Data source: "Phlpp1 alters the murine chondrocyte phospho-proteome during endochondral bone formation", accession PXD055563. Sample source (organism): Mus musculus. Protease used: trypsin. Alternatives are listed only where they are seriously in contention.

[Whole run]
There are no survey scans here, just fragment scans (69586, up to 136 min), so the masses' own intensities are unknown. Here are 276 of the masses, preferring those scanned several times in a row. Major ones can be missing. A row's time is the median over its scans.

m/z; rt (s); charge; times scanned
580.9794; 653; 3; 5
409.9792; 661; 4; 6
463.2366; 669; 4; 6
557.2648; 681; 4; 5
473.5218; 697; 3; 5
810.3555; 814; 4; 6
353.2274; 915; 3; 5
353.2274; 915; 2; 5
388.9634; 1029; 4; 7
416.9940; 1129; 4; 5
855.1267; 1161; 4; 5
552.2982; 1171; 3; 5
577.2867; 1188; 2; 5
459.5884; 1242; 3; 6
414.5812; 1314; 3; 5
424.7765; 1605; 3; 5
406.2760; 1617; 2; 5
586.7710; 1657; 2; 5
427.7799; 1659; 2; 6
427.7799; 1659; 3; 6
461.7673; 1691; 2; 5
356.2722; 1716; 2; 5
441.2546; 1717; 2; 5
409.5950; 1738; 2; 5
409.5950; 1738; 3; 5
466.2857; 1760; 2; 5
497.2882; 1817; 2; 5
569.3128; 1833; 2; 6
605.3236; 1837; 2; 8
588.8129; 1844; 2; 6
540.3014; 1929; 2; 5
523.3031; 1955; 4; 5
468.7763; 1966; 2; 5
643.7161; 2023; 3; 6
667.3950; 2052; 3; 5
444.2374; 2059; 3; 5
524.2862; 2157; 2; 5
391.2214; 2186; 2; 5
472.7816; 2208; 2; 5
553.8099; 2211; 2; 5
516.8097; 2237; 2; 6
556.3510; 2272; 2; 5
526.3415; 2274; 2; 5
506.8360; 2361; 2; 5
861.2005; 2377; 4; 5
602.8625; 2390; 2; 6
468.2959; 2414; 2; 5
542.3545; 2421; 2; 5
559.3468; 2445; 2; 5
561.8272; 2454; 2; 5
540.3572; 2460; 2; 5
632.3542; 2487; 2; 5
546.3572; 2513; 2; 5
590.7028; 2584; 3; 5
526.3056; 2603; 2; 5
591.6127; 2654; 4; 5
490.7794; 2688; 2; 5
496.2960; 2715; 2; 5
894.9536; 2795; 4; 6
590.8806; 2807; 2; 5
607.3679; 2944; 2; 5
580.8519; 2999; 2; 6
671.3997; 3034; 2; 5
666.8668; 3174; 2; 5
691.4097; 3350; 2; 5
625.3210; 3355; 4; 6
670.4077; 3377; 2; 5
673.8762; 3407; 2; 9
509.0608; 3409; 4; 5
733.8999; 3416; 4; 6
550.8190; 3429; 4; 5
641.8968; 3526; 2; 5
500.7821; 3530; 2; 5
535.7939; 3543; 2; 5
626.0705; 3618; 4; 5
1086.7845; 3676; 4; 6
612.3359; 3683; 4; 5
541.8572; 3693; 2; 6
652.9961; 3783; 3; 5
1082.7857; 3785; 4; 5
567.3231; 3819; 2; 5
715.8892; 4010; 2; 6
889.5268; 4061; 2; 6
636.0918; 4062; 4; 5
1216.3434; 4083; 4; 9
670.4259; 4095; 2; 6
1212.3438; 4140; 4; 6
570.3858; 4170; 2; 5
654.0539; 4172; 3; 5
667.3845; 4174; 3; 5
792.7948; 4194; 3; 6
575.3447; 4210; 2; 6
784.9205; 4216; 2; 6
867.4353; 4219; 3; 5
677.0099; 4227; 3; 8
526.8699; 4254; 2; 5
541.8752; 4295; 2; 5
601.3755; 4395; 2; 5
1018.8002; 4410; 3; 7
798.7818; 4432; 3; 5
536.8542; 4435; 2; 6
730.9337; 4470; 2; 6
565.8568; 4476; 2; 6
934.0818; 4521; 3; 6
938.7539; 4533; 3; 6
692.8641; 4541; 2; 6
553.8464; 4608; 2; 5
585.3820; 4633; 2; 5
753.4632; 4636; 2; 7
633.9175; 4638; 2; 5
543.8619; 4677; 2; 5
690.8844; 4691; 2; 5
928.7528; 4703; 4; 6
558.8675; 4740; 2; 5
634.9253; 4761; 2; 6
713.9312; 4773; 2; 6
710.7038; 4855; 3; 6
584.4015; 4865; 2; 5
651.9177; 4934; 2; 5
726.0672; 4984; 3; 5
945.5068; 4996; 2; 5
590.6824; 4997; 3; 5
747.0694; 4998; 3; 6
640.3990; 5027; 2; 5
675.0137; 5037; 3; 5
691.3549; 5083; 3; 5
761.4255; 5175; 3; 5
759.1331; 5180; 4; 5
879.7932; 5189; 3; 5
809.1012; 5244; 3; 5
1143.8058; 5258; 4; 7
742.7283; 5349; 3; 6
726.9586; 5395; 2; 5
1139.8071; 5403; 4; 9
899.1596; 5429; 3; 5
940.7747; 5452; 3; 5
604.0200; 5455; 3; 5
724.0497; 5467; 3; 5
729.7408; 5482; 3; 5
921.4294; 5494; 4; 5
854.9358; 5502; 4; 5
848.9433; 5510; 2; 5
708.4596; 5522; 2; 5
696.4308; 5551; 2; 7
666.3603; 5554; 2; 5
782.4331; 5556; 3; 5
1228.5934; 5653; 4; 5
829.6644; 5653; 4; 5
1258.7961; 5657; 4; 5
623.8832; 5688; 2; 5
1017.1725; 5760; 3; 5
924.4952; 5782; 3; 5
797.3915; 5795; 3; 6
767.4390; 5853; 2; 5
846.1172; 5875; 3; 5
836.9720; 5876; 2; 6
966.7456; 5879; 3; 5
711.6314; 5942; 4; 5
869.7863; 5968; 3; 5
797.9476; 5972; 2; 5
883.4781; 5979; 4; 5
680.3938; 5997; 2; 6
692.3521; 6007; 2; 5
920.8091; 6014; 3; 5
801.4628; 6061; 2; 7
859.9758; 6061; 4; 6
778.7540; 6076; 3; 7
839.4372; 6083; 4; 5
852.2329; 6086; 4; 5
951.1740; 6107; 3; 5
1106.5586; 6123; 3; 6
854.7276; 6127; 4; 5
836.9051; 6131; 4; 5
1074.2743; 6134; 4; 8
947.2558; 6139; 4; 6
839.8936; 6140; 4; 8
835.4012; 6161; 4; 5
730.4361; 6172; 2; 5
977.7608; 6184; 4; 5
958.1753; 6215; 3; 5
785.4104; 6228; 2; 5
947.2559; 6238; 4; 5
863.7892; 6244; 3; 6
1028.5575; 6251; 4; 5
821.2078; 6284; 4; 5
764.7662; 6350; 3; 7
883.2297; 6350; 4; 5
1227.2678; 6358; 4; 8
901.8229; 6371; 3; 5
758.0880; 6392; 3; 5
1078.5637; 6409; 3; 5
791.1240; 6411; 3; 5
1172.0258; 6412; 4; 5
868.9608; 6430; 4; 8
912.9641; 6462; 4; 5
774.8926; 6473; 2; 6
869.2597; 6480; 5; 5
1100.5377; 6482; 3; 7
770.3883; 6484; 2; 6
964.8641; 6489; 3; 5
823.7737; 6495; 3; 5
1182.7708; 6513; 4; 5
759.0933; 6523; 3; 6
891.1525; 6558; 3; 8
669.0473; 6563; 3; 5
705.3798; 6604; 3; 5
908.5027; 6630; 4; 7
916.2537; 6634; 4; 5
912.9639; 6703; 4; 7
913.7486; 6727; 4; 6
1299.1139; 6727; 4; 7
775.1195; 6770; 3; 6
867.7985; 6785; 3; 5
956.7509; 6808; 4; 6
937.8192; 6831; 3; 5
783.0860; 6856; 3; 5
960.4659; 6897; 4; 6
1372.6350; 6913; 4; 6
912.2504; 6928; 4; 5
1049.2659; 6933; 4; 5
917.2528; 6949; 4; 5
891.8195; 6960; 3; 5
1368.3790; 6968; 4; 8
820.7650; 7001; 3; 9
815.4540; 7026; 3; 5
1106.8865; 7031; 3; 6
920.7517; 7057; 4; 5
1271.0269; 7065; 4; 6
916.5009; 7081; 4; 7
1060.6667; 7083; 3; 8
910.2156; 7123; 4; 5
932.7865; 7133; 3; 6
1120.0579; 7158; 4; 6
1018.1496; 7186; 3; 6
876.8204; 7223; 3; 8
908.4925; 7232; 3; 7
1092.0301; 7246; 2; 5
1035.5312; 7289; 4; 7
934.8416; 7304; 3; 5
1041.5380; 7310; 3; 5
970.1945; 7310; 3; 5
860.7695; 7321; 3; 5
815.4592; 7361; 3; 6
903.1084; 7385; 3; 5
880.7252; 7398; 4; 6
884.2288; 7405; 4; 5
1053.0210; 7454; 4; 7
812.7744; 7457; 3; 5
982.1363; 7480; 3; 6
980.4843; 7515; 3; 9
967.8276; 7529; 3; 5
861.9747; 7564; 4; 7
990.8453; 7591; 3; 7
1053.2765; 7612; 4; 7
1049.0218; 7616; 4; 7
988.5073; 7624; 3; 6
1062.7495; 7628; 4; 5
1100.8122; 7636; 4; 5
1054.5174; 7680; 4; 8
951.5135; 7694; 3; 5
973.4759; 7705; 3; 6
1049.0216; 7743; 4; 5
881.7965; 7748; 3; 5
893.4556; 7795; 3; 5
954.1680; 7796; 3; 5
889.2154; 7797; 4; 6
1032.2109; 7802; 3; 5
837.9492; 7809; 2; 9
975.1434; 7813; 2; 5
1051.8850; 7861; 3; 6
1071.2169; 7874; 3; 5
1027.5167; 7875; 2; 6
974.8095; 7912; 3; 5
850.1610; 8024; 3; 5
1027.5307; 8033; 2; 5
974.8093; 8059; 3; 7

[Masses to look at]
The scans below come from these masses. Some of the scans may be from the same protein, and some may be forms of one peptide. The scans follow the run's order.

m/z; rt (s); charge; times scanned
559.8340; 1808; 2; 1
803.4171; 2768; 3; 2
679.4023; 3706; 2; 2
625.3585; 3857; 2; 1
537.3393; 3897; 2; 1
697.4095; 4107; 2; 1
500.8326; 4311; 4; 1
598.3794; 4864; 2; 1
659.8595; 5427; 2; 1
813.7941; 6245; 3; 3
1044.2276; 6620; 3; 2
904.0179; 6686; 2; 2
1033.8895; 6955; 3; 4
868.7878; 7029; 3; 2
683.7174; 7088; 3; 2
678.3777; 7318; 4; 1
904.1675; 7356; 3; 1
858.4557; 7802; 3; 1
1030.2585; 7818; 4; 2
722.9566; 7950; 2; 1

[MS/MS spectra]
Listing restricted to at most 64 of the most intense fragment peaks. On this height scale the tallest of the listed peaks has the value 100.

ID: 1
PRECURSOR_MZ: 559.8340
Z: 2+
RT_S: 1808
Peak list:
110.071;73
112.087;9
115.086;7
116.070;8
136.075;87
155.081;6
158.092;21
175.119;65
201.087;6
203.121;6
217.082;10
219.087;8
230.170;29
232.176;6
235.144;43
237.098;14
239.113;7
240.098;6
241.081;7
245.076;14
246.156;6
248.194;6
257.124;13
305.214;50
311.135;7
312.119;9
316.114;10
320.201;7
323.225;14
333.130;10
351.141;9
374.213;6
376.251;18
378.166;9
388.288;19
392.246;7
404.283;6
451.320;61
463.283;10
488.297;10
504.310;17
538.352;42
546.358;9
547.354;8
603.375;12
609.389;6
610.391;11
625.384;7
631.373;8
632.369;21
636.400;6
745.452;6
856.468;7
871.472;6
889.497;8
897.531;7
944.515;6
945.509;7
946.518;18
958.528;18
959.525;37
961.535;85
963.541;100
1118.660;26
Suggested sequence: [TMTpro]-AQQIQAR (90%)
Peak assignments:
imm(R-NH3)	112.087
y1-NH3	158.092
y1	175.119
y2	246.156
intact tag	305.214
y3	374.213
b1	376.251
b2	504.310
b3	632.369
b4	745.452
prec	1118.660

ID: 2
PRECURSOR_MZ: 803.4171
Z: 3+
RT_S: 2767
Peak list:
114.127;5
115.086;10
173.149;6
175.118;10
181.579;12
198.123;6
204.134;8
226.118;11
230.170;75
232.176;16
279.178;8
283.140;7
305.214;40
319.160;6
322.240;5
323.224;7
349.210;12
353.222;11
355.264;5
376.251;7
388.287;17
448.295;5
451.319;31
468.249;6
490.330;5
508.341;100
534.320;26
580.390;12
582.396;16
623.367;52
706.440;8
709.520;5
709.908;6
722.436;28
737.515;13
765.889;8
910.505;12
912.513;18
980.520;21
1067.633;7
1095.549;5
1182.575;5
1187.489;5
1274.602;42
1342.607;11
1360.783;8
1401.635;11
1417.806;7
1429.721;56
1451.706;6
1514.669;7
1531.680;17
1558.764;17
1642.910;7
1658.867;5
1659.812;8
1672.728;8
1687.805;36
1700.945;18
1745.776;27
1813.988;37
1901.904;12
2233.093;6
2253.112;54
Suggested sequence: unknown

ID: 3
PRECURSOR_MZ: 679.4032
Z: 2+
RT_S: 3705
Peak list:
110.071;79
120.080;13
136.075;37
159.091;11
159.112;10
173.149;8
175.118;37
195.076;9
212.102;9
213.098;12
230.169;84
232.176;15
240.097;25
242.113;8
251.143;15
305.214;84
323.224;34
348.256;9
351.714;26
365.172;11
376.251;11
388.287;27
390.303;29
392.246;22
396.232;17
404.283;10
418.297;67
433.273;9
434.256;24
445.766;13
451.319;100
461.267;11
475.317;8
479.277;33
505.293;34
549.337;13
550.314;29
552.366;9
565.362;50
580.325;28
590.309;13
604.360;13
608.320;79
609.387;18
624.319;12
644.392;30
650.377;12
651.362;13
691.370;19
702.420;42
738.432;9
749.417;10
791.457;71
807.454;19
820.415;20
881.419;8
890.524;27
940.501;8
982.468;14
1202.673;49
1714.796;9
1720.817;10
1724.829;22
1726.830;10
Suggested sequence: [TMTpro]-IMAEGTK[TMTpro] (99%)
Peak assignments:
intact tag	305.214
a1	390.303
y5-H2O++	396.232
b1	418.297
y1	451.319
b2	549.337
y2	552.366
y3	609.387
y4	738.432
b4	749.417
y5-H2O	791.457
y6	940.501

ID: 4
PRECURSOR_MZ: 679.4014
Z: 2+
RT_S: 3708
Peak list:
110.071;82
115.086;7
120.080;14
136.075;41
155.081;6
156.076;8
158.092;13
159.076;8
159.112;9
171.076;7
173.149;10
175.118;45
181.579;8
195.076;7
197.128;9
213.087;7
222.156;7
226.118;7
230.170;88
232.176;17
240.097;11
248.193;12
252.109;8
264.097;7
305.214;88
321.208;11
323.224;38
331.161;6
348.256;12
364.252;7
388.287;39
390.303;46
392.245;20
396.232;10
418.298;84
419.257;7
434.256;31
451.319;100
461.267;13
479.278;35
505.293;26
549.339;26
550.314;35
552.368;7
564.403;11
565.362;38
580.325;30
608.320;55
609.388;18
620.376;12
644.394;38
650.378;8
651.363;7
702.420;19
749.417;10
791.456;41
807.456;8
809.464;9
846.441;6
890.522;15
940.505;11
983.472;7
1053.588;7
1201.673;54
Same precursor as scan 3 and at about the same time. Recurring here: scan 3's b1, b2, b4, y1, y2, y3 and y6.
Suggested sequence: [TMTpro]-IMAEGTK[TMTpro] (98%)
Peak assignments:
intact tag	305.214
a1	390.303
y5-H2O++	396.232
b1	418.298
y1	451.319
b2	549.339
y2	552.368
y3	609.388
b3	620.376
b4	749.417
y5-H2O	791.456
y5	809.464
y6	940.505

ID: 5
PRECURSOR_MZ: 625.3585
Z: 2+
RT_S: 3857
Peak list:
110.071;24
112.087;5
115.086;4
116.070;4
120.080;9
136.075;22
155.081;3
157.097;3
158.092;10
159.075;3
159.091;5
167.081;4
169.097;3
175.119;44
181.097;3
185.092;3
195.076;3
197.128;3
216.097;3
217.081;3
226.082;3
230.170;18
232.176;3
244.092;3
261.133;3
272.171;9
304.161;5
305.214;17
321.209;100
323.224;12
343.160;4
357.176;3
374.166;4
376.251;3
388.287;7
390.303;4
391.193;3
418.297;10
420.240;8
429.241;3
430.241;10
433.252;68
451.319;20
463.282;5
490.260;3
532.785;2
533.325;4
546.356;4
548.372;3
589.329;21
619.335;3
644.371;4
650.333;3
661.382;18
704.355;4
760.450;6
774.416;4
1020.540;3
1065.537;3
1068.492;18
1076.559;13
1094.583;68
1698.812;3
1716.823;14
Suggested sequence: [TMTpro]-LQDVVSER (99%)
Peak assignments:
imm(R-NH3)	112.087
y1-NH3	158.092
y1	175.119
y2	304.161
intact tag	305.214
y3-NH3	374.166
a1	390.303
y3	391.193
b1	418.297
y4	490.260
b2	546.356
y5	589.329
b3	661.382
y6	704.355
b4	760.450

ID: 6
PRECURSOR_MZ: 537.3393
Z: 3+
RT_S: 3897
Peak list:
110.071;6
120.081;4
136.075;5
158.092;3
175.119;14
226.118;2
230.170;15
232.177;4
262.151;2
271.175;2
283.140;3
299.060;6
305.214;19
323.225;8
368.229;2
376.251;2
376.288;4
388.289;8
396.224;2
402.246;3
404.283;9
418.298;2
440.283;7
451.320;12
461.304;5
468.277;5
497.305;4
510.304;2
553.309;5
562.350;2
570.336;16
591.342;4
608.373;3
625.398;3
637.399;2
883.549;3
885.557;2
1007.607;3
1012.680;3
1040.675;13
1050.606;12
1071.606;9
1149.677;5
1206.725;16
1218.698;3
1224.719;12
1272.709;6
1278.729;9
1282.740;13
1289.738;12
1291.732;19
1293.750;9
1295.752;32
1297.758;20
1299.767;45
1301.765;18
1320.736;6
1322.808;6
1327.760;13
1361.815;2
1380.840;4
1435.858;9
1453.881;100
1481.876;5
Suggested sequence: [TMTpro]-VGFK[TMTpro]PAGGIR (99%)
Peak assignments:
imm(F)	120.081
y1-NH3	158.092
y1	175.119
y2-NH3	271.175
intact tag	305.214
a1	376.288
y4	402.246
b1	404.283
b2	461.304
y6-NH3	553.309
y6	570.336
b3	608.373
a4	1012.680
b4	1040.675
y9	1206.725
b8	1322.808

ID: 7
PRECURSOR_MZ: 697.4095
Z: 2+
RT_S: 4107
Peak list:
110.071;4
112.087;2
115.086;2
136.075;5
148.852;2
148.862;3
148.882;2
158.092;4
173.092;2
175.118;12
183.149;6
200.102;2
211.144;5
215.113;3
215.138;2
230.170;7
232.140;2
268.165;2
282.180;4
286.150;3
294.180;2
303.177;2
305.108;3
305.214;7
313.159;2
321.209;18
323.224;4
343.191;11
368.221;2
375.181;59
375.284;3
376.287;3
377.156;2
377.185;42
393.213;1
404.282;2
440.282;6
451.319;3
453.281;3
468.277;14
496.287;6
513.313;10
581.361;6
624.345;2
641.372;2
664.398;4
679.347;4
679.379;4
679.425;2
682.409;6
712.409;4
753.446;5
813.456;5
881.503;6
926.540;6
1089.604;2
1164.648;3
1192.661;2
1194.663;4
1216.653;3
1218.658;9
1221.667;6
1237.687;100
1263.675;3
Suggested sequence: [TMTpro]-YITAQPLAGR (99%)
Peak assignments:
imm(R-NH3)	112.087
imm(Y)	136.075
y1-NH3	158.092
y1	175.118
y2-NH3	215.113
y2	232.140
int(PLA)	282.180
y3-NH3	286.150
y3	303.177
intact tag	305.214
a1	440.282
b1	468.277
y5-NH3	496.287
y5	513.313
b2	581.361
y6-NH3	624.345
y6	641.372
b3-H2O	664.398
b3	682.409
y7	712.409
b4	753.446
y8	813.456
b5	881.503
y9	926.540

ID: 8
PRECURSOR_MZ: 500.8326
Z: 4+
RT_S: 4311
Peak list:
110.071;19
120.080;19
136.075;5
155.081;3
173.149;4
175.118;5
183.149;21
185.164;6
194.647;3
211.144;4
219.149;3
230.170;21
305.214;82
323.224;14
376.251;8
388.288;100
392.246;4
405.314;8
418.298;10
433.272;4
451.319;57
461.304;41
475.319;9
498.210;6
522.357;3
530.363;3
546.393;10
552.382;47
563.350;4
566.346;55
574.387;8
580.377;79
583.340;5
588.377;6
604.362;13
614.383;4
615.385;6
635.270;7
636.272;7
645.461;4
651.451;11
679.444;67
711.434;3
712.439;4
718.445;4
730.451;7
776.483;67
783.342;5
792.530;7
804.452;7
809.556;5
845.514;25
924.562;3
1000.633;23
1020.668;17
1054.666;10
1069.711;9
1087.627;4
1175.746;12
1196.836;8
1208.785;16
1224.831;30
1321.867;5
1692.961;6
Suggested sequence: [TMTpro]-KFVIK[TMTpro]PIDK[TMTpro] (65%); else K[TMTpro]FVIK[TMTpro]PIDK[TMTpro] (30%)
Too few site-determining ions to place the modification firmly.
Peak assignments under the best match:
imm(F)	120.080
int(PI-CO)	183.149
int(PI)	211.144
intact tag	305.214
a1	405.314
y1	451.319
int(K[TMTpro]P)	530.363
int(IK[TMTpro])	546.393
a2	552.382
b2-NH3	563.350
y2	566.346
b2	580.377
int(VIK[TMTpro])	645.461
a3	651.451
b3	679.444
y4	776.483
b4	792.530
a5	1196.836
y5	1208.785
b5	1224.831

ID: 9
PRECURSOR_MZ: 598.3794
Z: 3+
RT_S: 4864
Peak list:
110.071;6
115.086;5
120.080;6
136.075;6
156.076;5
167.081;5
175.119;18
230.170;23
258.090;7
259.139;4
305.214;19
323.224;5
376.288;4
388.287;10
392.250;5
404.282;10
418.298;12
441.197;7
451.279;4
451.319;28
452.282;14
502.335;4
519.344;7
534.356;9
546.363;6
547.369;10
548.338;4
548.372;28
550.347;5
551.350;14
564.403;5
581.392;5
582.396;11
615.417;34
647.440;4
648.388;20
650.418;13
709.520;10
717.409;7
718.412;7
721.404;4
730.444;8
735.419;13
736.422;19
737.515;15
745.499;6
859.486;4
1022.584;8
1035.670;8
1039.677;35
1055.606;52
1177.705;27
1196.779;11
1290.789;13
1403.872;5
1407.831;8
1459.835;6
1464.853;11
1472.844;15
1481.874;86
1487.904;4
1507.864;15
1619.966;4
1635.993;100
Suggested sequence: [TMTpro]-K[TMTpro]PVEDIILTR at M+1 (99%)
Peak assignments:
y1	175.119
y2-NH3	259.139
intact tag	305.214
int(PVED)	441.197
y4	502.335
y5	615.417
a1	709.520
y6	730.444
b1	737.515
y7	859.486
y9	1055.606
b5	1177.705
b6	1290.789
b7	1403.872

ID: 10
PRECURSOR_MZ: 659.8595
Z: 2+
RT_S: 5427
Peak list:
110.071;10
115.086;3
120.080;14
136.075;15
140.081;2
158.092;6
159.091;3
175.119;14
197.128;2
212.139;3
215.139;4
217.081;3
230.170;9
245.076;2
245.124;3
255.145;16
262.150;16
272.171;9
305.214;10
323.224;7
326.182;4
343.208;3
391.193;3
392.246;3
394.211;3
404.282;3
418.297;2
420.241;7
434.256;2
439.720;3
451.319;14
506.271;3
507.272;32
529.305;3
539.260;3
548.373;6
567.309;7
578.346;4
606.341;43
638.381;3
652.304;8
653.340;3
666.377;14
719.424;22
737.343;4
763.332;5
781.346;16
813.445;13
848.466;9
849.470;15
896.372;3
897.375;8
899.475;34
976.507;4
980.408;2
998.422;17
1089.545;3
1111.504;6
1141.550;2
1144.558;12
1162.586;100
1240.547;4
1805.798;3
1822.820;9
Suggested sequence: [TMTpro]-DFVFYAPR (99%)
Peak assignments:
imm(F)	120.080
imm(Y)	136.075
y1-NH3	158.092
y1	175.119
y4-NH3++	245.124
y2-NH3	255.145
y2	272.171
intact tag	305.214
y3-NH3	326.182
y3	343.208
a1	392.246
int(FVF)	394.211
b1	420.241
y4	506.271
b2	567.309
a3	638.381
y5	653.340
b3	666.377
b4	813.445
y7	899.475
b5	976.507

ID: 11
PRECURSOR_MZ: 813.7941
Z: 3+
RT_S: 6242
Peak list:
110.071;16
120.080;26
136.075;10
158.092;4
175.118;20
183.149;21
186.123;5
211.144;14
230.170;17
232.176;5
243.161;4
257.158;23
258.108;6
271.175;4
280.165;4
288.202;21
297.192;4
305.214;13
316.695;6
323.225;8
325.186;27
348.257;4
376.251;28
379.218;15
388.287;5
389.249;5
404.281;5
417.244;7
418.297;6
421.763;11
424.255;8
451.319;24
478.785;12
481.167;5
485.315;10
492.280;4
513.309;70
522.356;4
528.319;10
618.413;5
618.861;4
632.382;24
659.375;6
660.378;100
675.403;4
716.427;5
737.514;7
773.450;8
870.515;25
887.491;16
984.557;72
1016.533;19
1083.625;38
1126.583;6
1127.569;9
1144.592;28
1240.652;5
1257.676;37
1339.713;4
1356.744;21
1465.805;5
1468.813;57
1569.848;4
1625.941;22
Suggested sequence: [TMTpro]-AHFPINVVIQENGSLVEIR (99%)
Peak assignments:
imm(H)	110.071
imm(F)	120.080
y1-NH3	158.092
y1	175.118
int(PI-CO)	183.149
int(PI)	211.144
b2++	257.158
int(QE)	258.108
y2-NH3	271.175
y2	288.202
intact tag	305.214
int(PIN)	325.186
a1	348.257
b1	376.251
b4++	379.218
y3	417.244
int(PINV)	424.255
a2	485.315
b2	513.309
a3	632.382
b3	660.378
y6	716.427
y7	773.450
b5	870.515
y8	887.491
b6	984.557
y9	1016.533
b7	1083.625
y10-H2O	1126.583
y10-NH3	1127.569
y10	1144.592
y11-NH3	1240.652
y11	1257.676
y12-NH3	1339.713
y12	1356.744
y14	1569.848

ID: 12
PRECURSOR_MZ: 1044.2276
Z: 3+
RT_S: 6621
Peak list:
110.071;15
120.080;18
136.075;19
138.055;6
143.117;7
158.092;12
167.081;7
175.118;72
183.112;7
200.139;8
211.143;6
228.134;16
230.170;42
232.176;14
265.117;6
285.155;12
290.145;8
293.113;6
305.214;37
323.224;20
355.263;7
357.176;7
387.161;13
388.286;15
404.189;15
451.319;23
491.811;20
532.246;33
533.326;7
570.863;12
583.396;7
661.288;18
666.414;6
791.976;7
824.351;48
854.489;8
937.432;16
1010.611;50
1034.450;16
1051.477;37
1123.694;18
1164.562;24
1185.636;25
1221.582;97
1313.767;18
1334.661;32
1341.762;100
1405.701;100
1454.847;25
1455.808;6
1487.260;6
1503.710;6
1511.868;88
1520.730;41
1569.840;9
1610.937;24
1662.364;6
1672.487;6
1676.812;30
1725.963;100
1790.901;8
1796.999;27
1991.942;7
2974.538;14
Suggested sequence: [TMTpro]-K[TMTpro]GSELW[Dioxidation]LGVDALGLNIYEQNDR (90%)
Peak assignments:
imm(Y)	136.075
y1-NH3	158.092
y1	175.118
int(LN-CO)	200.139
int(LN)	228.134
int(YE-CO)	265.117
int(GLN)	285.155
y2	290.145
int(YE)	293.113
intact tag	305.214
int(DALG)	357.176
y3-NH3	387.161
y3	404.189
y4	532.246
y5	661.288
y6	824.351
y7	937.432
b4	1010.611
y8-NH3	1034.450
y8	1051.477
b5	1123.694
y9	1164.562
y10	1221.582
a6	1313.767
y11	1334.661
b6	1341.762
y12	1405.701
b7	1454.847
y13-NH3	1503.710
b8	1511.868
y13	1520.730
b9	1610.937
y15	1676.812
b10	1725.963
b11	1796.999

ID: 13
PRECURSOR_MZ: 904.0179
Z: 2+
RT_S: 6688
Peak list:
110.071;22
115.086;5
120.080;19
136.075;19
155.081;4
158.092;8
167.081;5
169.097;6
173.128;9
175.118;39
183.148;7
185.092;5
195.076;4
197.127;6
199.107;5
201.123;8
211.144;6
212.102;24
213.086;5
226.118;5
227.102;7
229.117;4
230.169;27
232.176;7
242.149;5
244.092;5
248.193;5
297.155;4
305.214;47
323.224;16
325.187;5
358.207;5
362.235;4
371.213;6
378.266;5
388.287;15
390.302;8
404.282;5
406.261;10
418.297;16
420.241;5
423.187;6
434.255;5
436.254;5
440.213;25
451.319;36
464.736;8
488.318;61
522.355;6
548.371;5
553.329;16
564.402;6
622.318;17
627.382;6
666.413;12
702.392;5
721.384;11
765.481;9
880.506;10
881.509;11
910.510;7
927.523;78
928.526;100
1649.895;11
Suggested sequence: [TMTpro]-TFLVDPNLDLSIR (99%)
Peak assignments:
imm(F)	120.080
y1-NH3	158.092
y1	175.118
intact tag	305.214
int(PNL)	325.187
y3-NH3	358.207
a1	378.266
b1	406.261
int(DPNL)	440.213
y4	488.318
b2	553.329
b3	666.413
b4	765.481
b5	880.506
b5 13C	881.509
y8	927.523

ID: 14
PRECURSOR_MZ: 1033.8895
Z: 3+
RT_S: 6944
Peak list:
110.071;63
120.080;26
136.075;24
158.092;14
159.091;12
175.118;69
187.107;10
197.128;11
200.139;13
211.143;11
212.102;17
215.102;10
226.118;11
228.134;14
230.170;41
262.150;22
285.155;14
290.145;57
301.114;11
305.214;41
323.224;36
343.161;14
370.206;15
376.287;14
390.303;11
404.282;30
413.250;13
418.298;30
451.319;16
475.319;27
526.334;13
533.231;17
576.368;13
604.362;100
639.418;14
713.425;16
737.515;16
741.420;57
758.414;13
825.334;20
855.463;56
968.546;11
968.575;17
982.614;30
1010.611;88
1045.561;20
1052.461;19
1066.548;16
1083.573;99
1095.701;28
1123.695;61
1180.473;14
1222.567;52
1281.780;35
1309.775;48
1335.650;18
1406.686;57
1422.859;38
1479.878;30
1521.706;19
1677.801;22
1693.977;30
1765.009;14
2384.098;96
Compared with scan 12, the neutral mass is about 31.01 Da lighter. Recurring here: scan 12's b4, b5, y1 and y2.
Suggested sequence: [TMTpro]-K[TMTpro]GSELWLGVDALGLNIYEQN[Deamidated]DR (98%)
Peak assignments:
imm(Y)	136.075
y1-NH3	158.092
imm(W)	159.091
y1	175.118
int(GLN)	285.155
y2	290.145
intact tag	305.214
int(GVDA)	343.161
y4	533.231
b1	737.515
y6	825.334
a4	982.614
b4	1010.611
y8	1052.461
a5	1095.701
b5	1123.695
y10	1222.567
a6	1281.780
b6	1309.775
y11	1335.650
y12	1406.686
b7	1422.859
b8	1479.878
y13	1521.706
y15	1677.801
b10	1693.977
b11	1765.009

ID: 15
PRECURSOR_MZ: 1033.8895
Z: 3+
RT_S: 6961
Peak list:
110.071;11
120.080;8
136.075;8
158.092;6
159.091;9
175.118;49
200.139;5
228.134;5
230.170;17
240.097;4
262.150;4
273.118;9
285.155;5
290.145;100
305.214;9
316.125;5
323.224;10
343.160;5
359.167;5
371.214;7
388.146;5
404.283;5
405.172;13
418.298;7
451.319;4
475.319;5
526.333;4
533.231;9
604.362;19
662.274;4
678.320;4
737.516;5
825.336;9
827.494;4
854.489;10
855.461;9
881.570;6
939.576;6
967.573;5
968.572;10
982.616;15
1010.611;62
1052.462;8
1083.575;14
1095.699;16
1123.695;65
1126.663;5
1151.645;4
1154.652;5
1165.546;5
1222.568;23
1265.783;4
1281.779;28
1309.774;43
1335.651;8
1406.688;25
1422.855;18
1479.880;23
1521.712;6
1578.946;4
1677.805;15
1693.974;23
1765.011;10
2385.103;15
Same precursor as scan 14 and at about the same time. Shared peaks include scan 14's y4, y6, y8, y10, y11, y12, y13 and y15.
Suggested sequence: [TMTpro]-K[TMTpro]GSELWLGVDALGLNIYEQN[Deamidated]DR (99%)
Peak assignments:
imm(Y)	136.075
y1-NH3	158.092
imm(W)	159.091
y1	175.118
int(LN-CO)	200.139
int(LN)	228.134
y2-NH3	273.118
int(GLN)	285.155
y2	290.145
intact tag	305.214
int(GVDA)	343.160
y3-NH3	388.146
y3	405.172
y4	533.231
y5	662.274
b1	737.516
y6	825.336
b3	881.570
a4	982.616
b4	1010.611
y8	1052.462
a5	1095.699
b5	1123.695
y9	1165.546
y10	1222.568
a6	1281.779
b6	1309.774
y11	1335.651
y12	1406.688
b7	1422.855
b8	1479.880
y13	1521.712
b9	1578.946
y15	1677.805
b10	1693.974
b11	1765.011

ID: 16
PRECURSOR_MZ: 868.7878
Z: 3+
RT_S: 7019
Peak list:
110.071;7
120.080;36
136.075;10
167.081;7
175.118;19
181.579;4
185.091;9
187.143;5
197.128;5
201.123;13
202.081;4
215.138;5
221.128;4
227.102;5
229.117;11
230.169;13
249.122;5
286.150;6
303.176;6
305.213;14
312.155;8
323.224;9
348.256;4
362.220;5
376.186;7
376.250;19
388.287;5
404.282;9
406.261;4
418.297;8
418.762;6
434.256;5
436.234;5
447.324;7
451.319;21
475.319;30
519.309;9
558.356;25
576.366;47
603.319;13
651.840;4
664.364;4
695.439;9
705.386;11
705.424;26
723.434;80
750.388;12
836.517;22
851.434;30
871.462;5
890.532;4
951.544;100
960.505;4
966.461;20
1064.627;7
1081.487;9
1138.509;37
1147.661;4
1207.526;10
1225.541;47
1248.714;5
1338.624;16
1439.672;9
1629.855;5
Suggested sequence: [TMTpro]-AVTFIDLTTLSGDDTFSNVQR (99%)
Peak assignments:
imm(F)	120.080
y1	175.118
int(LT-CO)	187.143
int(LT-H2O)	197.128
int(VT)	201.123
int(SN)	202.081
int(LT)	215.138
int(TF-CO)	221.128
int(ID)	229.117
int(TF)	249.122
y2-NH3	286.150
y2	303.176
intact tag	305.213
a1	348.256
int(FID)	376.186
b1	376.250
a2	447.324
b2	475.319
b3-H2O	558.356
b3	576.366
y5	603.319
a4	695.439
b4-H2O	705.424
b4	723.434
y6	750.388
b5	836.517
y7	851.434
b6	951.544
y8	966.461
b7	1064.627
y9	1081.487
y10	1138.509
b8-H2O	1147.661
y11-H2O	1207.526
y11	1225.541
b9-H2O	1248.714
y12	1338.624
y13	1439.672

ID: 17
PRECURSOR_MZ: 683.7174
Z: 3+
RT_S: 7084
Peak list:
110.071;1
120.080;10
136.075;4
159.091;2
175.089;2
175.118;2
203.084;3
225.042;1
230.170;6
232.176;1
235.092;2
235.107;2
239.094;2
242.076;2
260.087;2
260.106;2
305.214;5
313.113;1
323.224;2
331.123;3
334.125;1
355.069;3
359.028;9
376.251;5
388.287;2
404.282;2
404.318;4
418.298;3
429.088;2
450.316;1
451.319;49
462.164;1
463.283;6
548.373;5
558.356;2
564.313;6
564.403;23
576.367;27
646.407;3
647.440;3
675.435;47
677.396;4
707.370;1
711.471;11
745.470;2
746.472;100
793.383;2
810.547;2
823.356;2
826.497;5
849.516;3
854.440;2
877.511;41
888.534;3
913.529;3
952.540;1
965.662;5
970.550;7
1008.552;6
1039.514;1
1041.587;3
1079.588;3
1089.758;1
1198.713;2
Suggested sequence: [TMTpro]-ASLVAMMAGSDFIK[TMTpro] (99%)
Peak assignments:
imm(F)	120.080
int(AM-CO)	175.089
int(AM)	203.084
int(GSD-H2O)	242.076
int(GSD)	260.087
int(MAG)	260.106
intact tag	305.214
int(AGSD)	331.123
int(AMM)	334.125
b1	376.251
y1	451.319
b2	463.283
a3	548.373
b3-H2O	558.356
y2	564.403
b3	576.367
a4	647.440
b4	675.435
y3	711.471
b5	746.472
y4	826.497
a6	849.516
b6	877.511
y5	913.529
y6-H2O	952.540
y6	970.550
b7	1008.552
y7	1041.587
b8	1079.588

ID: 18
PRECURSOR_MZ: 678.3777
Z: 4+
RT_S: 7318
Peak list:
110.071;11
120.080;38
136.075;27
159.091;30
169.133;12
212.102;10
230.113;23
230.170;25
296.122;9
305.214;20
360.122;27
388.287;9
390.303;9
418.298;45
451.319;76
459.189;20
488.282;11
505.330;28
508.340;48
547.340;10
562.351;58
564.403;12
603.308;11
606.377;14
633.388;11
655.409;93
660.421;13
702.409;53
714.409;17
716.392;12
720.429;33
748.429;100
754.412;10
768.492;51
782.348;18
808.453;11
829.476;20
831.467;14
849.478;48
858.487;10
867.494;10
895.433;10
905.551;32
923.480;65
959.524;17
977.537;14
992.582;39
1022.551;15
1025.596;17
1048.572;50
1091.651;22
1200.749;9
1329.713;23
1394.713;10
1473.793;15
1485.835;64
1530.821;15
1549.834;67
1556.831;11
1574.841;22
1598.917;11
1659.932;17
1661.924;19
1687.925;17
Suggested sequence: [TMTpro]-ISGWTQALPDM[Oxidation]VVSHLFGK[TMTpro] (99%)
Peak assignments:
imm(H)	110.071
imm(F)	120.080
imm(W)	159.091
int(TQ-H2O)	212.102
int(TQ)	230.113
intact tag	305.214
int(PDM[Oxidation])	360.122
a1	390.303
b1	418.298
y1	451.319
int(PDM[Oxidation]V)	459.189
y6-NH3++	488.282
b2	505.330
y2	508.340
b3	562.351
y3	655.409
b4	748.429
y4	768.492
b5-H2O	831.467
b5	849.478
y5	905.551
b6-H2O	959.524
b6	977.537
y6	992.582
b7	1048.572
y7	1091.651
y11-CH4SO	1485.835
y11	1549.834
y12-CH4SO	1598.917

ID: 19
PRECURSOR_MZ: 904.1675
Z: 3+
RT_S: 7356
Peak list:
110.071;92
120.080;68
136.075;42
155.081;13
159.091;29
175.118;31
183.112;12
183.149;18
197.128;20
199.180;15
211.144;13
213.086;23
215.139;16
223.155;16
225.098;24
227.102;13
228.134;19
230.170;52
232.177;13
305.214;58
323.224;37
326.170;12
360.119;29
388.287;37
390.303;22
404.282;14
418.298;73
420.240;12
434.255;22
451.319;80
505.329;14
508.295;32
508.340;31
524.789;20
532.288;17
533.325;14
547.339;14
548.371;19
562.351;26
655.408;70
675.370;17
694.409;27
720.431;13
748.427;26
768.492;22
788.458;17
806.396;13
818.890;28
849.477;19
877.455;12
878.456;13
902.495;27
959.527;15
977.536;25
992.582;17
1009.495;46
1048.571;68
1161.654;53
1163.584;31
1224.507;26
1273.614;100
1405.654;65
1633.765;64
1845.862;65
Same neutral mass as scan 18, in a different charge state. The peaks in common include scan 18's b5, b6, b7, y1, y2, y3, y4 and y6.
Suggested sequence: [TMTpro]-ISGWTQALPDM[Oxidation]VVSHLFGK[TMTpro] (99%)
Peak assignments:
imm(H)	110.071
imm(F)	120.080
imm(W)	159.091
intact tag	305.214
int(LPD)	326.170
int(PDM[Oxidation])	360.119
a1	390.303
b1	418.298
y1	451.319
b2	505.329
y2	508.340
b3	562.351
y3	655.408
a4	720.431
b4	748.427
y4	768.492
b5	849.477
b6-H2O	959.527
b6	977.536
y6	992.582
b7	1048.571
b8	1161.654

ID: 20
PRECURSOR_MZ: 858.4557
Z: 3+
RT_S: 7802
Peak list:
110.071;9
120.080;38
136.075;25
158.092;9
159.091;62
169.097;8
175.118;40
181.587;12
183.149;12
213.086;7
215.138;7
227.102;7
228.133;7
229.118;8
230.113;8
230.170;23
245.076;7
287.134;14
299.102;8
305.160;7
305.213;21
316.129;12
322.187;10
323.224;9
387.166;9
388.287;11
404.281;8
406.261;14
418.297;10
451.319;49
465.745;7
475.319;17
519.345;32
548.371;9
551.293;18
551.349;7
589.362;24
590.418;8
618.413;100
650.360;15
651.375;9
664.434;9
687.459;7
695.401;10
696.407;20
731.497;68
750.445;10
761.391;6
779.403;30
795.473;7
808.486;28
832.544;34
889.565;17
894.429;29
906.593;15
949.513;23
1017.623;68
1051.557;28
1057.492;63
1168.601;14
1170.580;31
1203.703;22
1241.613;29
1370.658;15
Suggested sequence: [TMTpro]-TLVLTGQWEALYDEVTQFR (99%)
Peak assignments:
imm(F)	120.080
imm(Y)	136.075
y1-NH3	158.092
imm(W)	159.091
y1	175.118
int(LT)	215.138
int(EV)	229.118
int(TQ)	230.113
int(DE)	245.076
int(TGQ)	287.134
y2-NH3	305.160
intact tag	305.213
int(WE)	316.129
y2	322.187
int(WEA)	387.166
b1	406.261
b2	519.345
y4	551.293
a3	590.418
b3	618.413
y5	650.360
b4	731.497
y6-H2O	761.391
y6	779.403
b5	832.544
b6	889.565
y7	894.429
b7	1017.623
y8	1057.492
y9	1170.580
b8	1203.703
y10	1241.613
y11	1370.658

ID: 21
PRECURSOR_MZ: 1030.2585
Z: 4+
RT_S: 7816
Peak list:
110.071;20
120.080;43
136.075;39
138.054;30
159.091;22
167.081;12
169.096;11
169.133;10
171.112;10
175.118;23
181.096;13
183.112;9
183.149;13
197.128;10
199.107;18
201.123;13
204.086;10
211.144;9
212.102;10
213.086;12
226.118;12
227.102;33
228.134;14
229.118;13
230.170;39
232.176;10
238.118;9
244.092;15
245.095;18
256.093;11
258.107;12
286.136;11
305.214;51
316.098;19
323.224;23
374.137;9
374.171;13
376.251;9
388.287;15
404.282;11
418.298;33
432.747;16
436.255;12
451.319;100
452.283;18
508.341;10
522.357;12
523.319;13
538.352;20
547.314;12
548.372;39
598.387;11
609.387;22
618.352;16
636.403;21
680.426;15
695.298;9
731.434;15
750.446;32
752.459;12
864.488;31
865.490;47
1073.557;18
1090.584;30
Suggested sequence: [TMTpro]-FALNNPEMVEGLVLMNVNPC[Carbamidomethyl]AEGWM[Oxidation]DWAASK[TMTpro] (45%); else [TMTpro]-FALNNPEM[Oxidation]VEGLVLMNVNPC[Carbamidomethyl]AEGWMDWAASK[TMTpro] (25%); else [TMTpro]-FALNNPEMVEGLVLM[Oxidation]NVNPC[Carbamidomethyl]AEGWMDWAASK[TMTpro] (15%)
Too few site-determining ions to place the modification firmly.
Peak assignments under the best match:
imm(F)	120.080
imm(W)	159.091
int(AEG)	258.107
intact tag	305.214
y1	451.319
b1	452.283
b2	523.319
y2	538.352
y3	609.387
b3	636.403
y4	680.426
b4	750.446
b5	864.488
b7-NH3	1073.557
b7	1090.584

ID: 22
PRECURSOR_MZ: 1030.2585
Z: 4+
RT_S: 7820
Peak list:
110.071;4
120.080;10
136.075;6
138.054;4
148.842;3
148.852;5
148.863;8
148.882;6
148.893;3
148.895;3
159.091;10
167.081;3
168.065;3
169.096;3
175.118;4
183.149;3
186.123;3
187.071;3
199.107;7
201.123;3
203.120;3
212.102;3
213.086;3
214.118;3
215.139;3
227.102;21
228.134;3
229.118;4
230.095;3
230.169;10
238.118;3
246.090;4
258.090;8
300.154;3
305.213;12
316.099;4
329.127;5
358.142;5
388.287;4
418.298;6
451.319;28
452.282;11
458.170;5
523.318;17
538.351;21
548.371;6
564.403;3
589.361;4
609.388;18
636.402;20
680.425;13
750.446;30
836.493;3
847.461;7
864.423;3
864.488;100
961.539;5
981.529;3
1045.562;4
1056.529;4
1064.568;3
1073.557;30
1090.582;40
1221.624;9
Suggested sequence: [TMTpro]-FALNNPEMVEGLVLMNVNPC[Carbamidomethyl]AEGWM[Oxidation]DWAASK[TMTpro] (65%); else [TMTpro]-FALNNPEMVEGLVLM[Oxidation]NVNPC[Carbamidomethyl]AEGWMDWAASK[TMTpro] (25%)
Too few site-determining ions to place the modification firmly.
Peak assignments under the best match:
imm(F)	120.080
imm(W)	159.091
int(NV-CO)	186.123
int(EG)	187.071
int(PE-CO)	199.107
int(VE-CO)	201.123
int(NP)	212.102
int(NV)	214.118
int(PE)	227.102
int(LN)	228.134
int(VE)	229.118
int(PC[Carbamidomethyl]-CO)	230.095
int(MN)	246.090
int(PC[Carbamidomethyl])	258.090
int(EGL)	300.154
intact tag	305.213
int(PC[Carbamidomethyl]A)	329.127
int(PEM)	358.142
y1	451.319
b1	452.282
int(PC[Carbamidomethyl]AE)	458.170
b2	523.318
y2	538.351
y3	609.388
b3	636.402
y4	680.425
b4	750.446
a5	836.493
b5-NH3	847.461
b5	864.488
b6	961.539
y6	981.529
y7-CH4SO	1064.568
b7-NH3	1073.557
b7	1090.582
b8	1221.624

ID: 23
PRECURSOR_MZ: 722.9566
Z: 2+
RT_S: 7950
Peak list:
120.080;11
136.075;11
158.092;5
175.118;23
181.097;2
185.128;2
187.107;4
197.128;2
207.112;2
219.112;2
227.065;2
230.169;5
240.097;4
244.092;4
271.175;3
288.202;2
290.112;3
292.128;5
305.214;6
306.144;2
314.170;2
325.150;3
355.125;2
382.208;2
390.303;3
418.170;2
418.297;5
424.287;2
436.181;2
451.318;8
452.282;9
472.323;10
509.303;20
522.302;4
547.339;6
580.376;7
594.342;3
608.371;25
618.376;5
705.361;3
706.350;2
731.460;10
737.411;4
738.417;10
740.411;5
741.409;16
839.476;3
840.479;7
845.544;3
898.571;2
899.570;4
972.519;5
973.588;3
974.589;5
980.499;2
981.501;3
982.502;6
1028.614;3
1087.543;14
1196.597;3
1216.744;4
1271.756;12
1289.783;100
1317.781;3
Suggested sequence: [TMTpro]-LEALLELALR (99%)
Peak assignments:
y1-NH3	158.092
y1	175.118
y2-NH3	271.175
y2	288.202
intact tag	305.214
a1	390.303
b1	418.297
y4	472.323
b2	547.339
b3	618.376
b4	731.460
y8	898.571
b6	973.588
Probably co-isolated: [TMTpro]-FGVEQDVDMVFASFIR, charge 3, m/z 722.04; its peaks: b2 509.303, y4 522.302, b3 608.371, b4 737.411, y6 740.411, y7 839.476, b6 980.499

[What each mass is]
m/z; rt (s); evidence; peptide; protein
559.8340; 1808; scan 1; [TMTpro]-AQQIQAR; Dera
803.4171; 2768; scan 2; unlabelled; -
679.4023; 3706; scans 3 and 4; [TMTpro]-IMAEGTK[TMTpro]; Rbl1
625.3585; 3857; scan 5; [TMTpro]-LQDVVSER; Rbl1
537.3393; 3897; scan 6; [TMTpro]-VGFK[TMTpro]PAGGIR; Dera
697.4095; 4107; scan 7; [TMTpro]-YITAQPLAGR; Tubgcp2
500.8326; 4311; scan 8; [TMTpro]-KFVIK[TMTpro]PIDK[TMTpro] (site uncertain); Msn (or a close relative)
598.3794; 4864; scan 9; [TMTpro]-K[TMTpro]PVEDIILTR at M+1; Tubgcp2
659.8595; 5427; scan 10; [TMTpro]-DFVFYAPR; Msn (or a close relative)
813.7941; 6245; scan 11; [TMTpro]-AHFPINVVIQENGSLVEIR; Rpl9
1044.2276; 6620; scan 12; [TMTpro]-K[TMTpro]GSELW[Dioxidation]LGVDALGLNIYEQNDR; Msn
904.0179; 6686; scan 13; [TMTpro]-TFLVDPNLDLSIR; Tubgcp2
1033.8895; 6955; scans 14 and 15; [TMTpro]-K[TMTpro]GSELWLGVDALGLNIYEQN[Deamidated]DR; Msn
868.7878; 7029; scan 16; [TMTpro]-AVTFIDLTTLSGDDTFSNVQR; Dera
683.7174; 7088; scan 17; [TMTpro]-ASLVAMMAGSDFIK[TMTpro]; Dera
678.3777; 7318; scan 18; [TMTpro]-ISGWTQALPDM[Oxidation]VVSHLFGK[TMTpro]; Ndrg1
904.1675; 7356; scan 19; [TMTpro]-ISGWTQALPDM[Oxidation]VVSHLFGK[TMTpro]; Ndrg1
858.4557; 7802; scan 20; [TMTpro]-TLVLTGQWEALYDEVTQFR; Dera
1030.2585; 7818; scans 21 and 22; [TMTpro]-FALNNPEMVEGLVLMNVNPC[Carbamidomethyl]AEGWM[Oxidation]DWAASK[TMTpro] (site uncertain); Ndrg1
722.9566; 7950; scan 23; [TMTpro]-LEALLELALR; Tubgcp2

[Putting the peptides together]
- Scans 1, 6, 16, 17 and 20: 5 peptides of Deoxyribose-phosphate aldolase (Dera, Q91YP3). These scans cover residues 29-35, 50-70, 161-179, 205-218 and 251-260 of its 318 residues.
- Scans 3, 4 and 5: 2 peptides of Retinoblastoma-like protein 1 (Rbl1, Q64701). These scans cover residues 674-680 and 1053-1060 of its 1063 residues.
- Scans 7, 9, 13 and 23: 4 peptides of Gamma-tubulin complex component 2 (Tubgcp2, Q921G8). These scans cover residues 232-241, 245-257 and 541-560 of its 905 residues.
- Scans 8, 10, 12, 14 and 15: 3 peptides of Moesin (Msn, P26041). These scans cover residues 212-233, 254-262 and 266-273 of its 577 residues. 2 of the peptides could also come from a close relative.
- Scans 18, 19, 21 and 22: 2 peptides of Protein NDRG1 (Ndrg1, Q62433). These scans cover residues 149-198 of its 394 residues.